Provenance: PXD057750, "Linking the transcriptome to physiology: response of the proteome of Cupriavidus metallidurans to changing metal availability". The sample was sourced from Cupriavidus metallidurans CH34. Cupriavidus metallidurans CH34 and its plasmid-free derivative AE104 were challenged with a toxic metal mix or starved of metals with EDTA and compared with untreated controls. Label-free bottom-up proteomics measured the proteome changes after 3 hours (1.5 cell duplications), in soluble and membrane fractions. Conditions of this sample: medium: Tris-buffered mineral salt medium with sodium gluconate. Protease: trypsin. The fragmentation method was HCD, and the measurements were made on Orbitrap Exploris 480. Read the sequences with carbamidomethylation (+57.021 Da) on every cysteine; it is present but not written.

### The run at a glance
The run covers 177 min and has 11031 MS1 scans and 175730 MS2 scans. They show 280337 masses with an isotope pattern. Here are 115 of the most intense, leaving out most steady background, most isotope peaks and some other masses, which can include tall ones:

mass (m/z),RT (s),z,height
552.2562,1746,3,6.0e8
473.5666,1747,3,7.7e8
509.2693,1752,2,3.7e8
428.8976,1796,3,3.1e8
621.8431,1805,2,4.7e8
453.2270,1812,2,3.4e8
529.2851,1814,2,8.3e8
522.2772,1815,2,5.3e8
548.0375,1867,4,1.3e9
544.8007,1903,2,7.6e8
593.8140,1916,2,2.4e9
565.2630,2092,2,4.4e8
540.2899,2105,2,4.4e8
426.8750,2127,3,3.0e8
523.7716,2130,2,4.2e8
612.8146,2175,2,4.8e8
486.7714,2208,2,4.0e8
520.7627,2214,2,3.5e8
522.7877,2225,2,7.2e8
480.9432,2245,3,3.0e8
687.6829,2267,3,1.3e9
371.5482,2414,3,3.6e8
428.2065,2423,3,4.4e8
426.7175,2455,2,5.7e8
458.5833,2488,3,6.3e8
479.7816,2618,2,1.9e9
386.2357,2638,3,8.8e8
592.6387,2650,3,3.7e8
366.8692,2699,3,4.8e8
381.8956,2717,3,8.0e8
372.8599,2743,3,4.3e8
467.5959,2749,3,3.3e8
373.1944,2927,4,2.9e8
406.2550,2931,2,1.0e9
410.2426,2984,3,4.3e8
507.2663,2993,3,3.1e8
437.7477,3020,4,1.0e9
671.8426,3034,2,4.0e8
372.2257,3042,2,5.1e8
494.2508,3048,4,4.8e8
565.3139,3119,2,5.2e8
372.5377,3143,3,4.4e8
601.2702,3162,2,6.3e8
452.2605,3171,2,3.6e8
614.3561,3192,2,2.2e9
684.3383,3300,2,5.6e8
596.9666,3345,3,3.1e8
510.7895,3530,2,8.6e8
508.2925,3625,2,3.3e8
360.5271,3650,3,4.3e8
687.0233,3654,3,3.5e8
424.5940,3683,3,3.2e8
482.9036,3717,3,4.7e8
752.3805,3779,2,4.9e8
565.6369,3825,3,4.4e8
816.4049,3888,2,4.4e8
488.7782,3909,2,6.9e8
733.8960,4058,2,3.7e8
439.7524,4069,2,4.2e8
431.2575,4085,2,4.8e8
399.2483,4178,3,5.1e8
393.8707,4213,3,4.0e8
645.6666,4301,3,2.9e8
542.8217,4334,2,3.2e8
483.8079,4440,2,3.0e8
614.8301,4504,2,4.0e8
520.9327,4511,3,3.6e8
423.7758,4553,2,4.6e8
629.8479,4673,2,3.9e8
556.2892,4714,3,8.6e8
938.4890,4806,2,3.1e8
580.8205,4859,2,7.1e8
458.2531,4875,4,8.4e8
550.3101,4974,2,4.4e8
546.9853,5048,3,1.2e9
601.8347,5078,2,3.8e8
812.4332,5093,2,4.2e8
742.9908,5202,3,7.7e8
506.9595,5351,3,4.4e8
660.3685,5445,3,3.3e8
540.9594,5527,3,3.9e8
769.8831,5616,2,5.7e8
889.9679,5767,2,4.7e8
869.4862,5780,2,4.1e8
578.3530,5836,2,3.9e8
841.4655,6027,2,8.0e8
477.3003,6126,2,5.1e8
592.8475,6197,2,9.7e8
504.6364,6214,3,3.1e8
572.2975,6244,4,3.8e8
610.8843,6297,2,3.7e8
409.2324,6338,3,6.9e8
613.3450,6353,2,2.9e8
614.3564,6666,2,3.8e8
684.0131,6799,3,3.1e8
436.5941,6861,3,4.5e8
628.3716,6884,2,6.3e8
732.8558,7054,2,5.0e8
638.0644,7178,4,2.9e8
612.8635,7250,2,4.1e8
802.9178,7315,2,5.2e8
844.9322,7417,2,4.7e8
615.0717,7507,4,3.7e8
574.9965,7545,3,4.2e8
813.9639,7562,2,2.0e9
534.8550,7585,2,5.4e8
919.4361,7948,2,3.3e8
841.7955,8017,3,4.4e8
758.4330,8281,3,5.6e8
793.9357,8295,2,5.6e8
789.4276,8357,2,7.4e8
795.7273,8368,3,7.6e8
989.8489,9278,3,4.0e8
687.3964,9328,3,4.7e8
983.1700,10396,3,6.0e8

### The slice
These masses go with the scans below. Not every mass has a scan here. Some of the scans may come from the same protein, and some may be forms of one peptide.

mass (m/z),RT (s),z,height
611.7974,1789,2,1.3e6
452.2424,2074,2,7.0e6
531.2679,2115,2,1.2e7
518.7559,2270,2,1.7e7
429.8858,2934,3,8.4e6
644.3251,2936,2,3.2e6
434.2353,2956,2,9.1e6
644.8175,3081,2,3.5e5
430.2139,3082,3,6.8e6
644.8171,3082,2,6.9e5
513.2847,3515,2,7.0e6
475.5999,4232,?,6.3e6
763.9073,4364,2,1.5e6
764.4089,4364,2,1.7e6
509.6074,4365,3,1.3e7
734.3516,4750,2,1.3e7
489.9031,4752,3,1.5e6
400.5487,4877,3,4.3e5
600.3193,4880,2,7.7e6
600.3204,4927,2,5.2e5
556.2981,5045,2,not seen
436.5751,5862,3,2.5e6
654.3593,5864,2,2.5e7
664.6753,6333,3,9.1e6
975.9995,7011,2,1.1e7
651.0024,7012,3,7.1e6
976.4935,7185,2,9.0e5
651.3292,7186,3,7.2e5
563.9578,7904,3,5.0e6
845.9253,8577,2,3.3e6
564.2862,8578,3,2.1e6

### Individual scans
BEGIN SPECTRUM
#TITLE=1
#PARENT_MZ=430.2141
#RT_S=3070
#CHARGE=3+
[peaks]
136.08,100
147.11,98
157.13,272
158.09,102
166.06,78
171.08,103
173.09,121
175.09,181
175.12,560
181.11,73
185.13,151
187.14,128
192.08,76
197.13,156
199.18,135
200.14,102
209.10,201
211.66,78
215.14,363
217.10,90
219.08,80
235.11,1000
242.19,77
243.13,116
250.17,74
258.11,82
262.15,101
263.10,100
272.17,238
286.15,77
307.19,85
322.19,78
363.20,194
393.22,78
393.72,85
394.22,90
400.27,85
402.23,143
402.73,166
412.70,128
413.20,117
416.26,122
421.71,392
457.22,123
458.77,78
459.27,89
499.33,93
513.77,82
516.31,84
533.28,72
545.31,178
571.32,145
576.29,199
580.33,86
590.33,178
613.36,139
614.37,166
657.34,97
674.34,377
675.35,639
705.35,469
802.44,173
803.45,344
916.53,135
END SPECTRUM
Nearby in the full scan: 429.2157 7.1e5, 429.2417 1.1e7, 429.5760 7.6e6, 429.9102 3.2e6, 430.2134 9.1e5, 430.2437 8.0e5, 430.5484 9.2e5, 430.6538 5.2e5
Best candidate: DFLAHN[Deamidated]NLTSR (high, 95%)
Source protein: Phosphoenolpyruvate synthase (pps, Q1LNE0)
What each peak is:
| m/z | ion |
|---|---|
| 175.12 | y1 |
| 262.15 | y2 |
| 363.20 | y3 |
| 590.33 | y5 |
| 705.35 | y6 |
| 421.71 | y7 2+ |
| 457.22 | y8 2+ |
| 513.77 | y9 2+ |
| 263.10 | b2 |
| 158.09 | y1-NH3 |
| 412.70 | y7-H2O 2+ |
| 413.20 | y7-NH3 2+ |
| 235.11 | a2 |
| 322.19 | internal LAH |

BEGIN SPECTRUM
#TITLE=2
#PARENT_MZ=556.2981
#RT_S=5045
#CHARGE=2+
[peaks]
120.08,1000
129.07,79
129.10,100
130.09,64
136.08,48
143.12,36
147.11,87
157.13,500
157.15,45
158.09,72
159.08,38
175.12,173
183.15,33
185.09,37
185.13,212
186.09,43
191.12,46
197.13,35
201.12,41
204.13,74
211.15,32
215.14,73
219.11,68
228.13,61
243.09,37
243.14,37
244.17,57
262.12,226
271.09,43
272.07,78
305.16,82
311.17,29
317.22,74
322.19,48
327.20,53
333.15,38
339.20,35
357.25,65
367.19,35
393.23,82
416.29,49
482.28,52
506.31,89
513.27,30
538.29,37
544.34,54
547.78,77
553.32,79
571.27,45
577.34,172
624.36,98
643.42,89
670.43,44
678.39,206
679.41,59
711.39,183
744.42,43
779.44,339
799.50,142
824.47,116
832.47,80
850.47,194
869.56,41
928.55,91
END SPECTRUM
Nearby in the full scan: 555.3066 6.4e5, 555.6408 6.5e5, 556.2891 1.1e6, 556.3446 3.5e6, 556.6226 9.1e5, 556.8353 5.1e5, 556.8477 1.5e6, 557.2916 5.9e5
Best candidate: GGFATTALAFR (very high, 99%)
Source protein: Phosphoenolpyruvate synthase (pps, Q1LNE0)
What each peak is:
| m/z | ion |
|---|---|
| 175.12 | y1 |
| 322.19 | y2 |
| 393.23 | y3 |
| 506.31 | y4 |
| 577.34 | y5 |
| 678.39 | y6 |
| 779.44 | y7 |
| 850.47 | y8 |
| 262.12 | b3 |
| 333.15 | b4 |
| 158.09 | y1-NH3 |
| 305.16 | y2-NH3 |
| 832.47 | y8-H2O |
| 547.78 | prec-NH3 2+ |
| 157.13 | internal AL-CO |
| 185.13 | internal AL |
| 191.12 | internal FA-CO |
| 219.11 | internal FA |
| 120.08 | immonium F |

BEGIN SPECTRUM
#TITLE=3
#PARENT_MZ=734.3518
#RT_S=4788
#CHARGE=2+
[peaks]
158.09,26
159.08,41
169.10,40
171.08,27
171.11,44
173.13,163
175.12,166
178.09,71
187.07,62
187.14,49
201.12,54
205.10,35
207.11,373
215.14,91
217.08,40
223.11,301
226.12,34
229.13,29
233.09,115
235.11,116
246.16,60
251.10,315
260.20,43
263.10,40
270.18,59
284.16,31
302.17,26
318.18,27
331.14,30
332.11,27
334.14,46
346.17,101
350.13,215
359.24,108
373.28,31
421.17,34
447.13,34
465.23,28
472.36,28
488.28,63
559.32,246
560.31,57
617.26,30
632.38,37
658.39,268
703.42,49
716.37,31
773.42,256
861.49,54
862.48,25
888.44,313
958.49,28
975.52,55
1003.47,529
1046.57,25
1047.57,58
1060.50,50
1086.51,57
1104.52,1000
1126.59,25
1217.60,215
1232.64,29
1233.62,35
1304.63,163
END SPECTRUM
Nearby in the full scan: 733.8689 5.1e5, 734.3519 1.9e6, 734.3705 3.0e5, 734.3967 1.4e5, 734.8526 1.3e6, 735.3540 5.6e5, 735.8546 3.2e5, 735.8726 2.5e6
Best candidate: YSITDDDVAELAR (very high, 99%)
Source protein: Phosphoenolpyruvate synthase (pps, Q1LNE0)
What each peak is:
| m/z | ion |
|---|---|
| 175.12 | y1 |
| 246.16 | y2 |
| 359.24 | y3 |
| 488.28 | y4 |
| 559.32 | y5 |
| 658.39 | y6 |
| 773.42 | y7 |
| 888.44 | y8 |
| 1003.47 | y9 |
| 1104.52 | y10 |
| 1217.60 | y11 |
| 1304.63 | y12 |
| 251.10 | b2 |
| 465.23 | b4 |
| 158.09 | y1-NH3 |
| 229.13 | y2-NH3 |
| 1086.51 | y10-H2O |
| 233.09 | b2-H2O |
| 346.17 | b3-H2O |
| 223.11 | a2 |
| 171.11 | internal VA |
| 173.13 | internal SI-CO |
| 187.14 | internal IT-CO |
| 201.12 | internal SI |
| 215.14 | internal IT |
| 217.08 | internal TD |
| 284.16 | internal SIT-H2O |
| 302.17 | internal SIT |
| 332.11 | internal TDD |
| 447.13 | internal TDDD |

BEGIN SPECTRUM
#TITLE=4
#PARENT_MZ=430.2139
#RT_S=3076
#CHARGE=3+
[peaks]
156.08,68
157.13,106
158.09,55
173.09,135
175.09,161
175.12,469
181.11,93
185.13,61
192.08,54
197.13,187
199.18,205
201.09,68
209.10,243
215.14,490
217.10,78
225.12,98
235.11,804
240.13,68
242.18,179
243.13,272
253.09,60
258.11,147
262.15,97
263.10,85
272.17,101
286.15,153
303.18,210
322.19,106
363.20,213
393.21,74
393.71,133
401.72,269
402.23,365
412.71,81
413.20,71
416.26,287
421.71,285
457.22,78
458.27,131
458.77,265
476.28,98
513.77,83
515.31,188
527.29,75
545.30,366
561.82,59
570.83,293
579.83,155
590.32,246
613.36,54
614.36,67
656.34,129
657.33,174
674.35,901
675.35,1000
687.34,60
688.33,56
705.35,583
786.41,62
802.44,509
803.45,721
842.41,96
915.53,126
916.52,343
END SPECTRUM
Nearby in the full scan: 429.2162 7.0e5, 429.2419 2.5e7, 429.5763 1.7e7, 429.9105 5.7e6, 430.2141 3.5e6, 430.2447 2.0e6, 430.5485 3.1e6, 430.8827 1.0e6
Same precursor as scan 1 and at about the same time. The peaks in common include scan 1's y1, y2, y3, y5, y6, y7 2+, y8 2+ and y9 2+.
Best candidate: DFLAHN[Deamidated]NLTSR (high, 95%)
Source protein: Phosphoenolpyruvate synthase (pps, Q1LNE0)
What each peak is:
| m/z | ion |
|---|---|
| 175.12 | y1 |
| 262.15 | y2 |
| 363.20 | y3 |
| 476.28 | y4 |
| 590.32 | y5 |
| 705.35 | y6 |
| 842.41 | y7 |
| 421.71 | y7 2+ |
| 457.22 | y8 2+ |
| 513.77 | y9 2+ |
| 263.10 | b2 |
| 158.09 | y1-NH3 |
| 458.27 | y4-H2O |
| 687.34 | y6-H2O |
| 688.33 | y6-NH3 |
| 412.71 | y7-H2O 2+ |
| 413.20 | y7-NH3 2+ |
| 235.11 | a2 |
| 322.19 | internal LAH |

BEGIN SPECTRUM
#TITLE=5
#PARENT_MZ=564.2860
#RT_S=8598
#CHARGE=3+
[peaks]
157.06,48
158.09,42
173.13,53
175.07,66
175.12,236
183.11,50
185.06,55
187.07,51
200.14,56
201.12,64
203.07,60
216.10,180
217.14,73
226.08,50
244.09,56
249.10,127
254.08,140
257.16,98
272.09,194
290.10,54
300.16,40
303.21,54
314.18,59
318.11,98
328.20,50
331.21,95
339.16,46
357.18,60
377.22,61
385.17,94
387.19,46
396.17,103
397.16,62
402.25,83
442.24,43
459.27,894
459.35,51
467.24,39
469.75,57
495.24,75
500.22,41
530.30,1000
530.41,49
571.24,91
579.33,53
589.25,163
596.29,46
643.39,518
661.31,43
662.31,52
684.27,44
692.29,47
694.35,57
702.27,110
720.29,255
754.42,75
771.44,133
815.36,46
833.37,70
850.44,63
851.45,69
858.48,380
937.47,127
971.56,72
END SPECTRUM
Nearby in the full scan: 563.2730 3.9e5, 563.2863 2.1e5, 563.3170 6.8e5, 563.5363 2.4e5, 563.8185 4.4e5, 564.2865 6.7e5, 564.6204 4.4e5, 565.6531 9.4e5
Best candidate: N[Deamidated]SSLGEMISQLAGAGVR (very high, 98%)
Source protein: Phosphoenolpyruvate synthase (pps, Q1LNE0)
What each peak is:
| m/z | ion |
|---|---|
| 175.12 | y1 |
| 331.21 | y3 |
| 402.25 | y4 |
| 459.27 | y5 |
| 530.30 | y6 |
| 643.39 | y7 |
| 771.44 | y8 |
| 858.48 | y9 |
| 971.56 | y10 |
| 203.07 | b2 |
| 290.10 | b3 |
| 589.25 | b6 |
| 720.29 | b7 |
| 833.37 | b8 |
| 158.09 | y1-NH3 |
| 257.16 | y2-NH3 |
| 314.18 | y3-NH3 |
| 442.24 | y5-NH3 |
| 754.42 | y8-NH3 |
| 185.06 | b2-H2O |
| 272.09 | b3-H2O |
| 385.17 | b4-H2O |
| 571.24 | b6-H2O |
| 702.27 | b7-H2O |
| 815.36 | b8-H2O |
| 175.07 | a2 |
| 692.29 | a7 |
| 173.13 | internal SL-CO |
| 183.11 | internal SL-H2O |
| 187.07 | internal GE |
| 201.12 | internal SL |
| 216.10 | internal SQ |
| 300.16 | internal LGE |
| 318.11 | internal GEM |
| 387.19 | internal SLGE |

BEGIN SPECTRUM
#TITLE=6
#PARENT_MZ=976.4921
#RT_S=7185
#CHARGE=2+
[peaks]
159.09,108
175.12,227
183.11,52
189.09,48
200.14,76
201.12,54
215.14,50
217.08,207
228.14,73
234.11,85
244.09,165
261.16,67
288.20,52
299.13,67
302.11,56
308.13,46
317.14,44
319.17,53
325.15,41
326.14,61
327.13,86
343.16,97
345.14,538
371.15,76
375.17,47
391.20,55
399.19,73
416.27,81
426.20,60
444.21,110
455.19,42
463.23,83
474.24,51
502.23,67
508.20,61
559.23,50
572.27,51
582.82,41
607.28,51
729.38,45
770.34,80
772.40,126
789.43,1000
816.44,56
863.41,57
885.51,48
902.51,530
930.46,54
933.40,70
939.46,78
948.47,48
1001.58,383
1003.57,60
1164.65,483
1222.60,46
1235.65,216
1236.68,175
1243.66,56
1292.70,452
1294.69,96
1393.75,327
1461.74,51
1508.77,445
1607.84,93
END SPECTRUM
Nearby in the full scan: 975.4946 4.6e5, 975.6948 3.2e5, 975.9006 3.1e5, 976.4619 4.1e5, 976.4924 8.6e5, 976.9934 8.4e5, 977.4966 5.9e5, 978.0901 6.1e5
Best candidate: TN[Deamidated]QVDTGAYVLPFEQLR (very high, 98%)
Source protein: Phosphoenolpyruvate synthase (pps, Q1LNE0)
What each peak is:
| m/z | ion |
|---|---|
| 175.12 | y1 |
| 288.20 | y2 |
| 416.27 | y3 |
| 789.43 | y6 |
| 902.51 | y7 |
| 1001.58 | y8 |
| 1164.65 | y9 |
| 582.82 | y9 2+ |
| 1292.70 | y11 |
| 1393.75 | y12 |
| 1508.77 | y13 |
| 1607.84 | y14 |
| 217.08 | b2 |
| 345.14 | b3 |
| 444.21 | b4 |
| 559.23 | b5 |
| 772.40 | y6-NH3 |
| 327.13 | b3-H2O |
| 426.20 | b4-H2O |
| 770.34 | b8-H2O |
| 933.40 | b9-H2O |
| 189.09 | a2 |
| 317.14 | a3 |
| 200.14 | internal QV-CO |
| 228.14 | internal QV |
| 244.09 | internal N[Deamidated]Q |
| 343.16 | internal N[Deamidated]QV |
| 391.20 | internal GAYV |
| 502.23 | internal PFEQ |

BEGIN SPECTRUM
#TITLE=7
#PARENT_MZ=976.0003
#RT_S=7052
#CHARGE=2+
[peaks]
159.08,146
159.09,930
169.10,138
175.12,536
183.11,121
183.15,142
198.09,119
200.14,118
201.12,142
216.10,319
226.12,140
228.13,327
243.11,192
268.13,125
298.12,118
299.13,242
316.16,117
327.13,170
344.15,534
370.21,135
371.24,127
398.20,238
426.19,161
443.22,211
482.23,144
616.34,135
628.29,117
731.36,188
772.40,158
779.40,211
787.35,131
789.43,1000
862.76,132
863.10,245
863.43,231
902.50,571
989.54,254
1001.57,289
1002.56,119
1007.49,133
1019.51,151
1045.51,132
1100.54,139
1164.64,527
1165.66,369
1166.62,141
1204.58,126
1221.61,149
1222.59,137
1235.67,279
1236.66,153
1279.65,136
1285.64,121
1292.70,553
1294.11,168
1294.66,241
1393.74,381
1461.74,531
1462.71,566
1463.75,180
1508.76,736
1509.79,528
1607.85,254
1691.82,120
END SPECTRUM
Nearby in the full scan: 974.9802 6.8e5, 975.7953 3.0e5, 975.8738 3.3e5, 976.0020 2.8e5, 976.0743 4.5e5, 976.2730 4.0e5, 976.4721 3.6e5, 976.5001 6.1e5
Compared with scan 6, this peptide measures about 0.98 Da lighter. The peaks in common include scan 6's y6, y7, y8, y9, y11, y12, y13 and y14. Shifted by that mass: that scan's b2 to 216.10, b3 to 344.15, b4 to 443.22.
Best candidate: TNQVDTGAYVLPFEQLR (very high, 99%)
Source protein: Phosphoenolpyruvate synthase (pps, Q1LNE0)
What each peak is:
| m/z | ion |
|---|---|
| 175.12 | y1 |
| 789.43 | y6 |
| 902.50 | y7 |
| 1001.57 | y8 |
| 1164.64 | y9 |
| 1235.67 | y10 |
| 1292.70 | y11 |
| 1393.74 | y12 |
| 1508.76 | y13 |
| 1607.85 | y14 |
| 216.10 | b2 |
| 344.15 | b3 |
| 443.22 | b4 |
| 787.35 | b8 |
| 772.40 | y6-NH3 |
| 198.09 | b2-H2O |
| 327.13 | b3-NH3 |
| 426.19 | b4-NH3 |
| 316.16 | a3 |
| 159.08 | internal TG |
| 200.14 | internal QV-CO |
| 228.13 | internal QV |
| 243.11 | internal NQ |

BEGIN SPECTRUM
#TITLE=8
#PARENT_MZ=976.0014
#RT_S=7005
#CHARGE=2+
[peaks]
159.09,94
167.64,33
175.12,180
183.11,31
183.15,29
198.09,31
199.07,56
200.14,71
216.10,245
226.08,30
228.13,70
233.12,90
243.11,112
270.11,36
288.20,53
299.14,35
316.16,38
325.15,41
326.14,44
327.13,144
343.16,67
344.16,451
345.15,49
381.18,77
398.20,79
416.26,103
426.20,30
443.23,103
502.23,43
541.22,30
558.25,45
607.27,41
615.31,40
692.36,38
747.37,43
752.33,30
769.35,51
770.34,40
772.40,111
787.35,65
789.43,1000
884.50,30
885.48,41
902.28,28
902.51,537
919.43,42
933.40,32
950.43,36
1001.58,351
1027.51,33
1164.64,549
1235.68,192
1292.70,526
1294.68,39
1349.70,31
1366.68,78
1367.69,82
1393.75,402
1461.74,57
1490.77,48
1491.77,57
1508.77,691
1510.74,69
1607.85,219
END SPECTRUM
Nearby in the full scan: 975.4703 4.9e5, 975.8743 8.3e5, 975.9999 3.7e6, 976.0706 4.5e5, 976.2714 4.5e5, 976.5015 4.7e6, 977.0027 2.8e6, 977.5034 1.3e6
The same precursor as scan 7. Shared peaks include that scan's y7, y8, y9, y10, y11, y12, y13 and y14.
Best candidate: TNQVDTGAYVLPFEQLR (very high, 99%)
Source protein: Phosphoenolpyruvate synthase (pps, Q1LNE0)
What each peak is:
| m/z | ion |
|---|---|
| 175.12 | y1 |
| 288.20 | y2 |
| 416.26 | y3 |
| 789.43 | y6 |
| 902.51 | y7 |
| 1001.58 | y8 |
| 1164.64 | y9 |
| 1235.68 | y10 |
| 1292.70 | y11 |
| 1393.75 | y12 |
| 1508.77 | y13 |
| 1607.85 | y14 |
| 216.10 | b2 |
| 344.16 | b3 |
| 443.23 | b4 |
| 558.25 | b5 |
| 950.43 | b9 |
| 772.40 | y6-NH3 |
| 884.50 | y7-H2O |
| 885.48 | y7-NH3 |
| 1490.77 | y13-H2O |
| 198.09 | b2-H2O |
| 199.07 | b2-NH3 |
| 326.14 | b3-H2O |
| 327.13 | b3-NH3 |
| 426.20 | b4-NH3 |
| 541.22 | b5-NH3 |
| 769.35 | b8-H2O |
| 770.34 | b8-NH3 |
| 933.40 | b9-NH3 |
| 316.16 | a3 |
| 200.14 | internal QV-CO |
| 228.13 | internal QV |
| 243.11 | internal NQ |
| 343.16 | internal QVD |
| 502.23 | internal PFEQ |
| 615.31 | internal PFEQL |
| 1491.77 | y13-H2O iso1 |

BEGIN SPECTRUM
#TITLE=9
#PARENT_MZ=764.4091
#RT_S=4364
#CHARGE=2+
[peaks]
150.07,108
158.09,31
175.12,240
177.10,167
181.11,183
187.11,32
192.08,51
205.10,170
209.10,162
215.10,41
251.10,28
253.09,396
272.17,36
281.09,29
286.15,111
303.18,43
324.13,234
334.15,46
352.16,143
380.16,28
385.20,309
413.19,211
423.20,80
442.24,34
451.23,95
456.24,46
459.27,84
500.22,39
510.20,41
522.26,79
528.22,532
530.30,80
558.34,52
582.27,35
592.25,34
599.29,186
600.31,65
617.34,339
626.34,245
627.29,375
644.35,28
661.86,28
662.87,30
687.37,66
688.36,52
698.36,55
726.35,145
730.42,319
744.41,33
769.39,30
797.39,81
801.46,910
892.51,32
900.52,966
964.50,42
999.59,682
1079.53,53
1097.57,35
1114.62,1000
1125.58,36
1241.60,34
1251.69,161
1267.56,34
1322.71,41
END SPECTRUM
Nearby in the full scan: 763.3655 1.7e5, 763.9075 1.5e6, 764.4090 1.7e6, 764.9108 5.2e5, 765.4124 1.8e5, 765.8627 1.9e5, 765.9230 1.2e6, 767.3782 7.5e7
Best candidate: GFAHDVVALSAGVQR selected as M+1 (very high, 99%)
Source protein: Phosphoenolpyruvate synthase (pps, Q1LNE0)
What each peak is:
| m/z | ion |
|---|---|
| 175.12 | y1 |
| 303.18 | y2 |
| 459.27 | y4 |
| 530.30 | y5 |
| 617.34 | y6 |
| 730.42 | y7 |
| 801.46 | y8 |
| 900.52 | y9 |
| 999.59 | y10 |
| 1114.62 | y11 |
| 1251.69 | y12 |
| 626.34 | y12 2+ |
| 1322.71 | y13 |
| 661.86 | y13 2+ |
| 205.10 | b2 |
| 413.19 | b4 |
| 528.22 | b5 |
| 627.29 | b6 |
| 726.35 | b7 |
| 797.39 | b8 |
| 158.09 | y1-NH3 |
| 286.15 | y2-NH3 |
| 442.24 | y4-NH3 |
| 600.31 | y6-NH3 |
| 510.20 | b5-H2O |
| 177.10 | a2 |
| 385.20 | a4 |
| 500.22 | a5 |
| 599.29 | a6 |
| 698.36 | a7 |
| 181.11 | internal AH-CO |
| 187.11 | internal DV-CO |
| 209.10 | internal AH |
| 215.10 | internal DV |
| 253.09 | internal HD |
| 324.13 | internal AHD |
| 352.16 | internal HDV |
| 423.20 | internal AHDV |
| 451.23 | internal HDVV |

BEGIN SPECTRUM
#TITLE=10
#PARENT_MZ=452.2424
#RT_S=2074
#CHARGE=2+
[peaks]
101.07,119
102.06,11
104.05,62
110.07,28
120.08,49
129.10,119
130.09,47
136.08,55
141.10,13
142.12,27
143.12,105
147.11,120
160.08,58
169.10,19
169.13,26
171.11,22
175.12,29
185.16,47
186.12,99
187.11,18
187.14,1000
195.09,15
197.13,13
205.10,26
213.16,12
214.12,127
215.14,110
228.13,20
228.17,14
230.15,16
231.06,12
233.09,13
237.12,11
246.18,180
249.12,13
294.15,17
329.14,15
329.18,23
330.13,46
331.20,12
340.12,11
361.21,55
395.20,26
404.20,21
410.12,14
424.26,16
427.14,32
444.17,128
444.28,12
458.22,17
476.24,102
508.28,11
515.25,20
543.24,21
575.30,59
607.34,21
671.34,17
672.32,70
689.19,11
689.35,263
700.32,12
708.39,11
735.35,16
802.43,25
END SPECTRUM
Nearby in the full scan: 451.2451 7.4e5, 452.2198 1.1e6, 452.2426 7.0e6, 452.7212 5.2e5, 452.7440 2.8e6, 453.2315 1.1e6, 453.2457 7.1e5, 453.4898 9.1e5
Best candidate: TLNVDDVK (very high, 99%)
Source protein: Phosphoenolpyruvate synthase (pps, Q1LNE0)
What each peak is:
| m/z | ion |
|---|---|
| 147.11 | y1 |
| 246.18 | y2 |
| 361.21 | y3 |
| 476.24 | y4 |
| 575.30 | y5 |
| 689.35 | y6 |
| 802.43 | y7 |
| 215.14 | b2 |
| 329.18 | b3 |
| 129.10 | y1-H2O |
| 130.09 | y1-NH3 |
| 228.17 | y2-H2O |
| 458.22 | y4-H2O |
| 671.34 | y6-H2O |
| 672.32 | y6-NH3 |
| 197.13 | b2-H2O |
| 187.14 | a2 |
| 186.12 | internal NV-CO |
| 214.12 | internal NV |
| 228.13 | internal LN |
| 231.06 | internal DD |
| 329.14 | internal NVD |
| 330.13 | internal VDD |
| 444.17 | internal NVDD |

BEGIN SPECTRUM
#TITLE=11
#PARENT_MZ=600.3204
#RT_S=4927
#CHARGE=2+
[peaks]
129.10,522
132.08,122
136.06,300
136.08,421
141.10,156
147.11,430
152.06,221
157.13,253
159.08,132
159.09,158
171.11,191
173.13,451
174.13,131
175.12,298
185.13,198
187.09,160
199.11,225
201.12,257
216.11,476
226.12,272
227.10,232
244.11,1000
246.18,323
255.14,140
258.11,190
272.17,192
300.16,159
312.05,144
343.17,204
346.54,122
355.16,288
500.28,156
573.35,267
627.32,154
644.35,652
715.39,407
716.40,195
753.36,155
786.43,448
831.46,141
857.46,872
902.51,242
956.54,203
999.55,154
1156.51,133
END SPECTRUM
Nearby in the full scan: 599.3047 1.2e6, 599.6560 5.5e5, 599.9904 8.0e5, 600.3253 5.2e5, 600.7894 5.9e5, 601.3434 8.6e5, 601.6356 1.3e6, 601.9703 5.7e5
Best candidate: GWVAAAPFQPR (very high, 99%)
Source protein: Phosphoenolpyruvate synthase (pps, Q1LNE0)
What each peak is:
| m/z | ion |
|---|---|
| 175.12 | y1 |
| 272.17 | y2 |
| 644.35 | y5 |
| 715.39 | y6 |
| 786.43 | y7 |
| 857.46 | y8 |
| 956.54 | y9 |
| 244.11 | b2 |
| 343.17 | b3 |
| 255.14 | y2-NH3 |
| 627.32 | y5-NH3 |
| 216.11 | a2 |
| 171.11 | internal VA |
| 226.12 | internal QP |
| 159.09 | immonium W |

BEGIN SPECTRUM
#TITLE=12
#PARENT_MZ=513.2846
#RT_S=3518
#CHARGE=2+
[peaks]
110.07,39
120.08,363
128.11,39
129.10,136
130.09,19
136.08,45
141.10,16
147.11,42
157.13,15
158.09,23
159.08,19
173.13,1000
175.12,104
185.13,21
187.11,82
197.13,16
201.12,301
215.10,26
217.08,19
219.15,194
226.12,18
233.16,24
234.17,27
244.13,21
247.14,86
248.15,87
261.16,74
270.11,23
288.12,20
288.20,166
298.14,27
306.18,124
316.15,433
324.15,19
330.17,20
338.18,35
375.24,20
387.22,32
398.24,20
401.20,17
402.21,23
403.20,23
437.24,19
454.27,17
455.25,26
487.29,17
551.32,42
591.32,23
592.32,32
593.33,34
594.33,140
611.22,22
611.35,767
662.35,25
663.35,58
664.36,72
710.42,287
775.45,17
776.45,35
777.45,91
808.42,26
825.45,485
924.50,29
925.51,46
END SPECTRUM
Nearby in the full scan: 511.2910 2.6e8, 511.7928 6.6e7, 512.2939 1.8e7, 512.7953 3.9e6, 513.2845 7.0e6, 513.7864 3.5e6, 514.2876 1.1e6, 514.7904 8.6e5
Best candidate: TVDVPPELR (very high, 99%)
Source protein: Phosphoenolpyruvate synthase (pps, Q1LNE0)
What each peak is:
| m/z | ion |
|---|---|
| 175.12 | y1 |
| 288.20 | y2 |
| 611.35 | y5 |
| 306.18 | y5 2+ |
| 710.42 | y6 |
| 825.45 | y7 |
| 201.12 | b2 |
| 316.15 | b3 |
| 158.09 | y1-NH3 |
| 594.33 | y5-NH3 |
| 808.42 | y7-NH3 |
| 298.14 | b3-H2O |
| 591.32 | b6-H2O |
| 173.13 | a2 |
| 187.11 | internal VD-CO |
| 197.13 | internal VP |
| 215.10 | internal VD |
| 324.15 | internal PPE |
| 437.24 | internal PPEL |

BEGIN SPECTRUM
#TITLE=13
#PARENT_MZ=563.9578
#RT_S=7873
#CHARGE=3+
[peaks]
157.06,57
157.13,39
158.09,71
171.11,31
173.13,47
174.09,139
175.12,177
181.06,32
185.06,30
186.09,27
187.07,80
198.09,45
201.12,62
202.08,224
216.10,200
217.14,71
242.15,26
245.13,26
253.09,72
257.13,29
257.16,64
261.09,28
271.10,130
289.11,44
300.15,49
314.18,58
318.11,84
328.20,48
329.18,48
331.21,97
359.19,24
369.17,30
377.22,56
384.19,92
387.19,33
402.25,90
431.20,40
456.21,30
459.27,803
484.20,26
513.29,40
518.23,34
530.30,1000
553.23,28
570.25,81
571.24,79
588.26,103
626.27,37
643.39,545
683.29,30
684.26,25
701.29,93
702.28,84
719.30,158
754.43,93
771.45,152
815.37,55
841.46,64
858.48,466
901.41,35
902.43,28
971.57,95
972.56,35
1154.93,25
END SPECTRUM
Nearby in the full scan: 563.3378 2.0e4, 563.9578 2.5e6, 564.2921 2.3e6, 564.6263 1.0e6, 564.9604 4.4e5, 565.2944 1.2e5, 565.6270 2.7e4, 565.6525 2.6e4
Compared with scan 5, this peptide measures about 0.98 Da lighter. The peaks in common include that scan's y3, y4, y5, y6, y7, y8, y9 and y10. Moved by the same mass: scan 5's b2 to 202.08, b3 to 289.11, b6 to 588.26, b7 to 719.30.
Best candidate: NSSLGEMISQLAGAGVR (very high, 99%)
Source protein: Phosphoenolpyruvate synthase (pps, Q1LNE0)
What each peak is:
| m/z | ion |
|---|---|
| 175.12 | y1 |
| 331.21 | y3 |
| 402.25 | y4 |
| 459.27 | y5 |
| 530.30 | y6 |
| 643.39 | y7 |
| 771.45 | y8 |
| 858.48 | y9 |
| 971.57 | y10 |
| 202.08 | b2 |
| 289.11 | b3 |
| 588.26 | b6 |
| 719.30 | b7 |
| 158.09 | y1-NH3 |
| 257.16 | y2-NH3 |
| 314.18 | y3-NH3 |
| 513.29 | y6-NH3 |
| 754.43 | y8-NH3 |
| 841.46 | y9-NH3 |
| 185.06 | b2-NH3 |
| 271.10 | b3-H2O |
| 384.19 | b4-H2O |
| 570.25 | b6-H2O |
| 571.24 | b6-NH3 |
| 701.29 | b7-H2O |
| 702.28 | b7-NH3 |
| 815.37 | b8-NH3 |
| 901.41 | b9-H2O |
| 174.09 | a2 |
| 171.11 | internal LG |
| 173.13 | internal SL-CO |
| 186.09 | internal GAG |
| 187.07 | internal GE |
| 198.09 | internal SQ-H2O |
| 201.12 | internal SL |
| 216.10 | internal SQ |
| 217.14 | internal MI-CO |
| 242.15 | internal QL |
| 245.13 | internal MI |
| 257.13 | internal AGAG |
| 300.15 | internal LGE |
| 318.11 | internal GEM |
| 329.18 | internal ISQ |
| 387.19 | internal SLGE |
| 431.20 | internal LGEM |

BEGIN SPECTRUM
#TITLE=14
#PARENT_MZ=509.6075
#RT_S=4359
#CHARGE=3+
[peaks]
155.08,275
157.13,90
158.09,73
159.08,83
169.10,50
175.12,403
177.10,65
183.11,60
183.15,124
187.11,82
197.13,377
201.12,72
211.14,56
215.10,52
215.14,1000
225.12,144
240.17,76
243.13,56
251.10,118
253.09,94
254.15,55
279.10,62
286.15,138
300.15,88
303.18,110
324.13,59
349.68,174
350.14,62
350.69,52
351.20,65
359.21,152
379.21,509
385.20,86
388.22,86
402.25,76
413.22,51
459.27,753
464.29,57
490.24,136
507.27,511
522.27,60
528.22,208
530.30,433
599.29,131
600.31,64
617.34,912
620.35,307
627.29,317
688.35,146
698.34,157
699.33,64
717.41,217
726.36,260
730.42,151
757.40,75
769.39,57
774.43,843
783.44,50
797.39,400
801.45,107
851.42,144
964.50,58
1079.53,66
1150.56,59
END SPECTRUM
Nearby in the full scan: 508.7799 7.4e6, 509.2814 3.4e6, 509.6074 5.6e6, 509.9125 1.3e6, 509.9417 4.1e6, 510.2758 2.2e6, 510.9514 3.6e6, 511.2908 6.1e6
Best candidate: GFAHDVVALSAGVQR (very high, 99%)
Source protein: Phosphoenolpyruvate synthase (pps, Q1LNE0)
What each peak is:
| m/z | ion |
|---|---|
| 175.12 | y1 |
| 303.18 | y2 |
| 402.25 | y3 |
| 459.27 | y4 |
| 530.30 | y5 |
| 617.34 | y6 |
| 730.42 | y7 |
| 801.45 | y8 |
| 528.22 | b5 |
| 627.29 | b6 |
| 726.36 | b7 |
| 797.39 | b8 |
| 158.09 | y1-NH3 |
| 286.15 | y2-NH3 |
| 600.31 | y6-NH3 |
| 177.10 | a2 |
| 599.29 | a6 |
| 769.39 | a8 |
| 324.13 | internal AHD |
Probably co-isolated: VDYADLYFQHTR/3 at m/z 509.91, with b2 215.10, y3 413.22, y5 688.35, y6 851.42, y7 964.50, y8 1079.53, y9 1150.56

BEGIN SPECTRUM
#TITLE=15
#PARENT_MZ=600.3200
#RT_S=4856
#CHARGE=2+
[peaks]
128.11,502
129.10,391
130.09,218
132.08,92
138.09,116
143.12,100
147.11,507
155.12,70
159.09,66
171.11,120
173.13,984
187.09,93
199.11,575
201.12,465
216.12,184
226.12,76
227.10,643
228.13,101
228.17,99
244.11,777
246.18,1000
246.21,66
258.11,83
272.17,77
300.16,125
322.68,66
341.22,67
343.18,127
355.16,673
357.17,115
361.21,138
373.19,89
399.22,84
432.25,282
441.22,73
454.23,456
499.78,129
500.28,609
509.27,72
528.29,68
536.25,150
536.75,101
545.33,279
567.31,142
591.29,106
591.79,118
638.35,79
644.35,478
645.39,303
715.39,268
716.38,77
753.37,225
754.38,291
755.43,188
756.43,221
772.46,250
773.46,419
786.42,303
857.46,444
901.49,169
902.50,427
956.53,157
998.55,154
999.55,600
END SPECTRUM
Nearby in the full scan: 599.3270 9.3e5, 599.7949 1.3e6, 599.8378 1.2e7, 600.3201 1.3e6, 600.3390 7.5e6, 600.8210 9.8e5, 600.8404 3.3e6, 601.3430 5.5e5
The same precursor as scan 11. The peaks in common include that scan's b2, b3, y2, y5, y6, y7, y8 and y9.
Best candidate: GWVAAAPFQPR (very high, 99%)
Source protein: Phosphoenolpyruvate synthase (pps, Q1LNE0)
What each peak is:
| m/z | ion |
|---|---|
| 272.17 | y2 |
| 644.35 | y5 |
| 322.68 | y5 2+ |
| 715.39 | y6 |
| 786.42 | y7 |
| 857.46 | y8 |
| 956.53 | y9 |
| 244.11 | b2 |
| 343.18 | b3 |
| 216.12 | a2 |
| 159.09 | immonium W |
Probably co-isolated: VTPEQVIADVK/2 at m/z 599.84, with y1 147.11, b2 201.12, y2 246.18, y3 361.21, y4 432.25, y5 545.33, y7 772.46, y9 998.55

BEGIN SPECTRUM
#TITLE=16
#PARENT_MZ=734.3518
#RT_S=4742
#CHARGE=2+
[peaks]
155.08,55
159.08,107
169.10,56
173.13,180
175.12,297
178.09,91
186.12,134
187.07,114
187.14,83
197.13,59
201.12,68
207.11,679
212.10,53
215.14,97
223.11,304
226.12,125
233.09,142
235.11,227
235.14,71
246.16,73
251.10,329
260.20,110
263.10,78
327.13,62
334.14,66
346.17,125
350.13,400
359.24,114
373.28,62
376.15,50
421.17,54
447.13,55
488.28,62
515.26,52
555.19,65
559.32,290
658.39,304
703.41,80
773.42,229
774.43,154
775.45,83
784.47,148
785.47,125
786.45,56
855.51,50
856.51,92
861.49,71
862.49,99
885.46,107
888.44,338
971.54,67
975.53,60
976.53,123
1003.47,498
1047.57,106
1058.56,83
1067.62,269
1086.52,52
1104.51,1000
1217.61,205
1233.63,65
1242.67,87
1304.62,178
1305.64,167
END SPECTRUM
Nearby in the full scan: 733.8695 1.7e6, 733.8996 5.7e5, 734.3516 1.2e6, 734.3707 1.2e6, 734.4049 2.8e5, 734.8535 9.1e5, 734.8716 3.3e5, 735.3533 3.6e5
Same precursor as scan 3. Shared peaks include scan 3's y5, y6, y7, y8, y9, y10, y11 and y12.
Best candidate: YSITDDDVAELAR (very high, 99%)
Source protein: Phosphoenolpyruvate synthase (pps, Q1LNE0)
What each peak is:
| m/z | ion |
|---|---|
| 175.12 | y1 |
| 246.16 | y2 |
| 359.24 | y3 |
| 488.28 | y4 |
| 559.32 | y5 |
| 658.39 | y6 |
| 773.42 | y7 |
| 888.44 | y8 |
| 1003.47 | y9 |
| 1104.51 | y10 |
| 1217.61 | y11 |
| 1304.62 | y12 |
| 251.10 | b2 |
| 233.09 | b2-H2O |
| 346.17 | b3-H2O |
| 223.11 | a2 |
| 173.13 | internal SI-CO |
| 187.14 | internal IT-CO |
| 197.13 | internal IT-H2O |
| 201.12 | internal SI |
| 215.14 | internal IT |
| 447.13 | internal TDDD |

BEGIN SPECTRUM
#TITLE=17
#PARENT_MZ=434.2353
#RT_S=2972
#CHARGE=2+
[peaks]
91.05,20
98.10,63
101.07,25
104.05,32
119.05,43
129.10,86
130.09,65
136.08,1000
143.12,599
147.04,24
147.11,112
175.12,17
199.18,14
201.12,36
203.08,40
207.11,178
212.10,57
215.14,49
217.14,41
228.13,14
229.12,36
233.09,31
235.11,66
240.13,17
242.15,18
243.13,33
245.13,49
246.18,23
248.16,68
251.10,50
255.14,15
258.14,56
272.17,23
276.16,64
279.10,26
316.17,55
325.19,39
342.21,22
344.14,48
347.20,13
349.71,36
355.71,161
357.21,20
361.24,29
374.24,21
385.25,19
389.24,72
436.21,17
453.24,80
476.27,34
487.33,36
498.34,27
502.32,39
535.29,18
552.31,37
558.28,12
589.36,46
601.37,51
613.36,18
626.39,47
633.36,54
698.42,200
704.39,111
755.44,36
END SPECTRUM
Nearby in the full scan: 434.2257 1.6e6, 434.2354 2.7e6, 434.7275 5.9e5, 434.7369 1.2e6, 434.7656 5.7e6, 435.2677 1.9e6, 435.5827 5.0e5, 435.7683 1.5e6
Best candidate: YAMIIEK (very high, 99%)
Source protein: Phosphoenolpyruvate synthase (pps, Q1LNE0)
What each peak is:
| m/z | ion |
|---|---|
| 147.11 | y1 |
| 276.16 | y2 |
| 389.24 | y3 |
| 502.32 | y4 |
| 633.36 | y5 |
| 235.11 | b2 |
| 129.10 | y1-H2O |
| 130.09 | y1-NH3 |
| 258.14 | y2-H2O |
| 207.11 | a2 |
| 203.08 | internal AM |
| 215.14 | internal IE-CO |
| 217.14 | internal MI-CO |
| 243.13 | internal IE |
| 245.13 | internal MI |
| 316.17 | internal AMI |
| 104.05 | immonium M |
| 136.08 | immonium Y |

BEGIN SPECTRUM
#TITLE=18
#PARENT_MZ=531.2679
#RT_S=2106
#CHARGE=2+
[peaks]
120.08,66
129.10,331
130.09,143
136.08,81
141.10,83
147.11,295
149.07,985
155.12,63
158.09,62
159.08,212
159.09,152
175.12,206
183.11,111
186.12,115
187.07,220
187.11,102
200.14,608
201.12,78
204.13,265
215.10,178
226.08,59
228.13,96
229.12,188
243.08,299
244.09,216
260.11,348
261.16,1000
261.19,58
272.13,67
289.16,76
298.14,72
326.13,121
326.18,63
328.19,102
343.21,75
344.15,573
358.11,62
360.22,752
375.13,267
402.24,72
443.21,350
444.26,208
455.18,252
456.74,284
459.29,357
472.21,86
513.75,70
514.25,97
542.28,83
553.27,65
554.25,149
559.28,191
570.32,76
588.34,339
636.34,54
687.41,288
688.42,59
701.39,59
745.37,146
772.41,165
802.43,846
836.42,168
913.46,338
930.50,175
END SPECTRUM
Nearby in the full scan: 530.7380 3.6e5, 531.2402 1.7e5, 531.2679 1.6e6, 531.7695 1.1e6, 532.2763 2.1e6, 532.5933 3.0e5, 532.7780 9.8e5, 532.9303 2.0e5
Best candidate: MQDVEVVGGK (very high, 99%)
Source protein: Phosphoenolpyruvate synthase (pps, Q1LNE0)
What each peak is:
| m/z | ion |
|---|---|
| 147.11 | y1 |
| 204.13 | y2 |
| 261.16 | y3 |
| 360.22 | y4 |
| 459.29 | y5 |
| 588.34 | y6 |
| 687.41 | y7 |
| 802.43 | y8 |
| 260.11 | b2 |
| 375.13 | b3 |
| 129.10 | y1-H2O |
| 130.09 | y1-NH3 |
| 186.12 | y2-H2O |
| 187.11 | y2-NH3 |
| 570.32 | y6-H2O |
| 913.46 | y9-NH3 |
| 456.74 | y9-H2O 2+ |
| 243.08 | b2-NH3 |
| 358.11 | b3-NH3 |
| 201.12 | internal VE-CO |
| 215.10 | internal DV |
| 229.12 | internal VE |
| 244.09 | internal QD |
| 326.13 | internal DVE-H2O |
| 328.19 | internal VEV |
| 344.15 | internal DVE |
| 443.21 | internal DVEV |
| 472.21 | internal QDVE |

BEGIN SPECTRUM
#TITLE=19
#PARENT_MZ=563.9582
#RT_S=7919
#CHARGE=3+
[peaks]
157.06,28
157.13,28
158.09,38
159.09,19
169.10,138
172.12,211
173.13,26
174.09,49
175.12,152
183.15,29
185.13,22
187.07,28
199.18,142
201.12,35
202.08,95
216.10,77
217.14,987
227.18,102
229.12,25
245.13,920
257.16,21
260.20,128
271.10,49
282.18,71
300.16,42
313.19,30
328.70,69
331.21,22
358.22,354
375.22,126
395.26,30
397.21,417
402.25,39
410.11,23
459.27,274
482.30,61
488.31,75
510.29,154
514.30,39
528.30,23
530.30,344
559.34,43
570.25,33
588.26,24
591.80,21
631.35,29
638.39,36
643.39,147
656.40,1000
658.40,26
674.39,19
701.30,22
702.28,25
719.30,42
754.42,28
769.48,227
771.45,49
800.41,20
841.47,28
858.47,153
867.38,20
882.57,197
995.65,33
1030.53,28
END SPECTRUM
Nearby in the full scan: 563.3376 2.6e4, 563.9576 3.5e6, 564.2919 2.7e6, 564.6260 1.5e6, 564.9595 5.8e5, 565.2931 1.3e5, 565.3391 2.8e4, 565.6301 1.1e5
The same precursor as scan 13. Shared peaks include that scan's y1, y3, y4, y5, y6, y7, y8 and y9.
Best candidate: NSSLGEMISQLAGAGVR (very high, 99%)
Source protein: Phosphoenolpyruvate synthase (pps, Q1LNE0)
What each peak is:
| m/z | ion |
|---|---|
| 175.12 | y1 |
| 331.21 | y3 |
| 402.25 | y4 |
| 459.27 | y5 |
| 530.30 | y6 |
| 643.39 | y7 |
| 771.45 | y8 |
| 858.47 | y9 |
| 202.08 | b2 |
| 588.26 | b6 |
| 719.30 | b7 |
| 158.09 | y1-NH3 |
| 257.16 | y2-NH3 |
| 754.42 | y8-NH3 |
| 271.10 | b3-H2O |
| 570.25 | b6-H2O |
| 701.30 | b7-H2O |
| 702.28 | b7-NH3 |
| 174.09 | a2 |
| 300.16 | internal LGE |
Probably co-isolated: MLLIPAIDLK/2 at m/z 563.85, with b2 245.13, y2 260.20, b3 358.22, y3 375.22, y4 488.31, y6 656.40, y7 769.48, y8 882.57, y9 995.65

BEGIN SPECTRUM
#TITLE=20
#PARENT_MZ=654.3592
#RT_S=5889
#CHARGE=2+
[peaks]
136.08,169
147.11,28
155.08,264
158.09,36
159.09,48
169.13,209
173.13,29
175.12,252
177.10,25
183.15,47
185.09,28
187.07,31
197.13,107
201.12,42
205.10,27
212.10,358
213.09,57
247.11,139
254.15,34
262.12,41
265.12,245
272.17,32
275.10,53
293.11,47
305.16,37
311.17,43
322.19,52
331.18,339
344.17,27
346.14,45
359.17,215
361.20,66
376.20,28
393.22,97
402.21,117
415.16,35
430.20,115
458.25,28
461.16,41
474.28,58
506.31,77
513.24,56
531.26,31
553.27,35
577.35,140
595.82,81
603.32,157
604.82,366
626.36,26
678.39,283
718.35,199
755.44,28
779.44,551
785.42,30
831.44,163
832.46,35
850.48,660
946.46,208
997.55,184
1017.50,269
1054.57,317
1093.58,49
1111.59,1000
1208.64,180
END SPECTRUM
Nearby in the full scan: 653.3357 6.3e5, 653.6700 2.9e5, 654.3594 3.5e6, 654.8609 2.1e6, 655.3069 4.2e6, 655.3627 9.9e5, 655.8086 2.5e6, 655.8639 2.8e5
Against scan 2, this peptide measures about 196.12 Da heavier. Shared peaks include scan 2's y1, y2, y3, y4, y5, y6, y7 and y8.
Best candidate: VPGGFATTALAFR (very high, 99%)
Source protein: Phosphoenolpyruvate synthase (pps, Q1LNE0)
What each peak is:
| m/z | ion |
|---|---|
| 175.12 | y1 |
| 322.19 | y2 |
| 393.22 | y3 |
| 506.31 | y4 |
| 577.35 | y5 |
| 678.39 | y6 |
| 779.44 | y7 |
| 850.48 | y8 |
| 997.55 | y9 |
| 1054.57 | y10 |
| 1111.59 | y11 |
| 1208.64 | y12 |
| 604.82 | y12 2+ |
| 197.13 | b2 |
| 254.15 | b3 |
| 311.17 | b4 |
| 158.09 | y1-NH3 |
| 305.16 | y2-NH3 |
| 376.20 | y3-NH3 |
| 832.46 | y8-H2O |
| 1093.58 | y11-H2O |
| 595.82 | y12-H2O 2+ |
| 169.13 | a2 |
| 155.08 | internal PG |
| 177.10 | internal GF-CO |
| 205.10 | internal GF |
| 212.10 | internal PGG |
| 262.12 | internal GGF |
| 359.17 | internal PGGF |
| 531.26 | internal PGGFAT |
Probably co-isolated: EYADLDEIWR/2 at m/z 655.31, with b2 293.11, y2 361.20, y3 474.28, y4 603.32, y5 718.35, y6 831.44, y7 946.46, y8 1017.50

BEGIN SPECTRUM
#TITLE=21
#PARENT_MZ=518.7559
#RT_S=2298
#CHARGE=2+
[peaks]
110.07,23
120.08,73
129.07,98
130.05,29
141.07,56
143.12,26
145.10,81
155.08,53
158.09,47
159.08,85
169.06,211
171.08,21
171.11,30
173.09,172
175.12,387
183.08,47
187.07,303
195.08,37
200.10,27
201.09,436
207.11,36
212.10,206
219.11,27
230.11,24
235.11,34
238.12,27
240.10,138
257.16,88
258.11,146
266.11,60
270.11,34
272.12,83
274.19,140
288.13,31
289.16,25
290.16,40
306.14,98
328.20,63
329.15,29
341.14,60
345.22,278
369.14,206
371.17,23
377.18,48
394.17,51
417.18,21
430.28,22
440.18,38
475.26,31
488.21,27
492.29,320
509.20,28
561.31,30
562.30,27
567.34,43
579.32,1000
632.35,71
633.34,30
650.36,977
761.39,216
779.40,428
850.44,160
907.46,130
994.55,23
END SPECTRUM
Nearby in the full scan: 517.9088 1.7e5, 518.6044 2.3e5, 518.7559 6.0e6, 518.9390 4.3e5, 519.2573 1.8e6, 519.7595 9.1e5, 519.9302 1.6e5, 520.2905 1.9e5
Best candidate: EGAEASFAVR (very high, 99%)
Source protein: Phosphoenolpyruvate synthase (pps, Q1LNE0)
What each peak is:
| m/z | ion |
|---|---|
| 175.12 | y1 |
| 274.19 | y2 |
| 345.22 | y3 |
| 492.29 | y4 |
| 579.32 | y5 |
| 290.16 | y5 2+ |
| 650.36 | y6 |
| 779.40 | y7 |
| 850.44 | y8 |
| 907.46 | y9 |
| 187.07 | b2 |
| 258.11 | b3 |
| 158.09 | y1-NH3 |
| 257.16 | y2-NH3 |
| 328.20 | y3-NH3 |
| 475.26 | y4-NH3 |
| 561.31 | y5-H2O |
| 562.30 | y5-NH3 |
| 632.35 | y6-H2O |
| 761.39 | y7-H2O |
| 169.06 | b2-H2O |
| 240.10 | b3-H2O |
| 369.14 | b4-H2O |
| 440.18 | b5-H2O |
| 159.08 | a2 |
| 230.11 | a3 |
| 129.07 | internal GA |
| 143.12 | internal AV-CO |
| 171.11 | internal AV |
| 173.09 | internal AE-CO |
| 183.08 | internal AE-H2O |
| 201.09 | internal AE |
| 207.11 | internal SF-CO |
| 219.11 | internal FA |
| 235.11 | internal SF |
| 272.12 | internal AEA |
| 288.13 | internal ASF-H2O |
| 306.14 | internal ASF |
| 329.15 | internal GAEA |
| 377.18 | internal ASFA |
| 120.08 | immonium F |

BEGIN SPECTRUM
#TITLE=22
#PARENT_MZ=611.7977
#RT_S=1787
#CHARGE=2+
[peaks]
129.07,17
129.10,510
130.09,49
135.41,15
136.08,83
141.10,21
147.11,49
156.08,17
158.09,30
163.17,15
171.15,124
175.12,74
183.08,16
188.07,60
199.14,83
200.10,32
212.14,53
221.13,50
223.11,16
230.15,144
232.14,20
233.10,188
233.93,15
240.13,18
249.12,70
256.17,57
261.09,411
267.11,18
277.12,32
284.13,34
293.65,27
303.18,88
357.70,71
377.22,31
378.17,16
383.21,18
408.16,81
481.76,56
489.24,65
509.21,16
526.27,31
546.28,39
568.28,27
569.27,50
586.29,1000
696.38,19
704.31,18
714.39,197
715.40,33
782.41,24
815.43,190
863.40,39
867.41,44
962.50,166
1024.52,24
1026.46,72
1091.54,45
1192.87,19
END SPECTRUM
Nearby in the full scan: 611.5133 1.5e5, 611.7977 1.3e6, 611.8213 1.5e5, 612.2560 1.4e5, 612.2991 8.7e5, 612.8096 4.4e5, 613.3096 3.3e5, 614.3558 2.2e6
Best candidate: MEFTKPGEAGR (very high, 99%)
Source protein: Phosphoenolpyruvate synthase (pps, Q1LNE0)
What each peak is:
| m/z | ion |
|---|---|
| 175.12 | y1 |
| 232.14 | y2 |
| 303.18 | y3 |
| 489.24 | y5 |
| 586.29 | y6 |
| 293.65 | y6 2+ |
| 714.39 | y7 |
| 357.70 | y7 2+ |
| 815.43 | y8 |
| 962.50 | y9 |
| 481.76 | y9 2+ |
| 1091.54 | y10 |
| 546.28 | y10 2+ |
| 261.09 | b2 |
| 408.16 | b3 |
| 509.21 | b4 |
| 158.09 | y1-NH3 |
| 568.28 | y6-H2O |
| 569.27 | y6-NH3 |
| 696.38 | y7-H2O |
| 233.10 | a2 |
| 129.07 | internal AG |
| 212.14 | internal TK-H2O |
| 221.13 | internal FT-CO |
| 230.15 | internal TK |
| 249.12 | internal FT |
| 277.12 | internal EF |
| 377.22 | internal FTK |
| 378.17 | internal EFT |

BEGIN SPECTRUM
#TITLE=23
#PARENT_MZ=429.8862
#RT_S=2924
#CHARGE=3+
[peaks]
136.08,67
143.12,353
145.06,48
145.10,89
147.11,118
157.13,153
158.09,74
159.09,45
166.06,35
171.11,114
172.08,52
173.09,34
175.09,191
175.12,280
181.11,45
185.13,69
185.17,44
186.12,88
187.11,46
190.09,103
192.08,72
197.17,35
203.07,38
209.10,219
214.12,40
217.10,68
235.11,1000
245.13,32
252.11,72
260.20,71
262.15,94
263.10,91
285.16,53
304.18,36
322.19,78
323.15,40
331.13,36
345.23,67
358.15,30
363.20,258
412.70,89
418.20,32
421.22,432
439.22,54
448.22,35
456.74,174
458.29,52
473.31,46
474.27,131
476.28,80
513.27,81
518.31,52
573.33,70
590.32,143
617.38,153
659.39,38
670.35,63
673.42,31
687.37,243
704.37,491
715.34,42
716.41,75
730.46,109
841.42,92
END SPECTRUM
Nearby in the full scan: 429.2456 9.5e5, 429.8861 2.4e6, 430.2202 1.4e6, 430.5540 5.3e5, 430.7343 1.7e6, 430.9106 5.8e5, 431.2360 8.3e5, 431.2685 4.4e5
Relative to scan 4, the neutral mass is about 0.98 Da lighter. Shared peaks include scan 4's b2, y1, y2, y3, y4 and y5. Moved by the same mass, divided by the ion's charge: scan 4's y6 to 704.37, y7 to 841.42, y7 2+ to 421.22, y8 2+ to 456.74, y9 2+ to 513.27.
Best candidate: DFLAHNNLTSR (very high, 99%)
Source protein: Phosphoenolpyruvate synthase (pps, Q1LNE0)
What each peak is:
| m/z | ion |
|---|---|
| 175.12 | y1 |
| 262.15 | y2 |
| 363.20 | y3 |
| 476.28 | y4 |
| 590.32 | y5 |
| 704.37 | y6 |
| 841.42 | y7 |
| 421.22 | y7 2+ |
| 456.74 | y8 2+ |
| 513.27 | y9 2+ |
| 263.10 | b2 |
| 158.09 | y1-NH3 |
| 245.13 | y2-NH3 |
| 412.70 | y7-NH3 2+ |
| 448.22 | y8-NH3 2+ |
| 235.11 | a2 |
| 157.13 | internal LA-CO |
| 181.11 | internal AH-CO |
| 185.13 | internal LA |
| 209.10 | internal AH |
| 252.11 | internal HN |
| 322.19 | internal LAH |
| 323.15 | internal AHN |

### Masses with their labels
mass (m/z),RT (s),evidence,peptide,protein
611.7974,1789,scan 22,MEFTKPGEAGR,pps
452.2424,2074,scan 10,TLNVDDVK,pps
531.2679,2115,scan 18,MQDVEVVGGK,pps
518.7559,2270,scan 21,EGAEASFAVR,pps
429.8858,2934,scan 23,DFLAHNNLTSR,pps
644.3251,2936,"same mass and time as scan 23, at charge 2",DFLAHNNLTSR,pps
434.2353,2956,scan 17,YAMIIEK,pps
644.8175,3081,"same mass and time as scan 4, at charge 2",DFLAHN[Deamidated]NLTSR,pps
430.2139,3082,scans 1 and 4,DFLAHN[Deamidated]NLTSR,pps
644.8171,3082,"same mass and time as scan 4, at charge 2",DFLAHN[Deamidated]NLTSR,pps
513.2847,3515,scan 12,TVDVPPELR,pps
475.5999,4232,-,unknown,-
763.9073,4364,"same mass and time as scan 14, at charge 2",GFAHDVVALSAGVQR,pps
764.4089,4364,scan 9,GFAHDVVALSAGVQR selected as M+1,pps
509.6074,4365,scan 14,GFAHDVVALSAGVQR,pps
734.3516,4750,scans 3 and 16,YSITDDDVAELAR,pps
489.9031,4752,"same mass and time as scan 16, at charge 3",YSITDDDVAELAR,pps
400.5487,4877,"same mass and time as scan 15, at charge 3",GWVAAAPFQPR,pps
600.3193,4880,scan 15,GWVAAAPFQPR,pps
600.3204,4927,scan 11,GWVAAAPFQPR,pps
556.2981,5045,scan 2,GGFATTALAFR,pps
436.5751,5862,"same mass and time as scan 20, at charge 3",VPGGFATTALAFR,pps
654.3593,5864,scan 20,VPGGFATTALAFR,pps
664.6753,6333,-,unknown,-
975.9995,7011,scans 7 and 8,TNQVDTGAYVLPFEQLR,pps
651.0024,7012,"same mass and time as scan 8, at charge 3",TNQVDTGAYVLPFEQLR,pps
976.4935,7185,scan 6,TN[Deamidated]QVDTGAYVLPFEQLR,pps
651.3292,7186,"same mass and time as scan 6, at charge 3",TN[Deamidated]QVDTGAYVLPFEQLR,pps
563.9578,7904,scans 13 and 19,NSSLGEMISQLAGAGVR,pps
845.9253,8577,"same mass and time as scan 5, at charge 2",N[Deamidated]SSLGEMISQLAGAGVR,pps
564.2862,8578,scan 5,N[Deamidated]SSLGEMISQLAGAGVR,pps

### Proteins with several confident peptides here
- Scans 1, 2, 3, 4, 5, 6, 7, 8, 9, 10, 11, 12, 13, 14, 15, 16, 17, 18, 19, 20, 21, 22 and 23: 14 peptides of Phosphoenolpyruvate synthase (pps, Q1LNE0). These scans cover residues 2-69, 76-83, 94-104, 120-129, 182-196, 269-279, 282-290 and 293-312 of its 794 residues.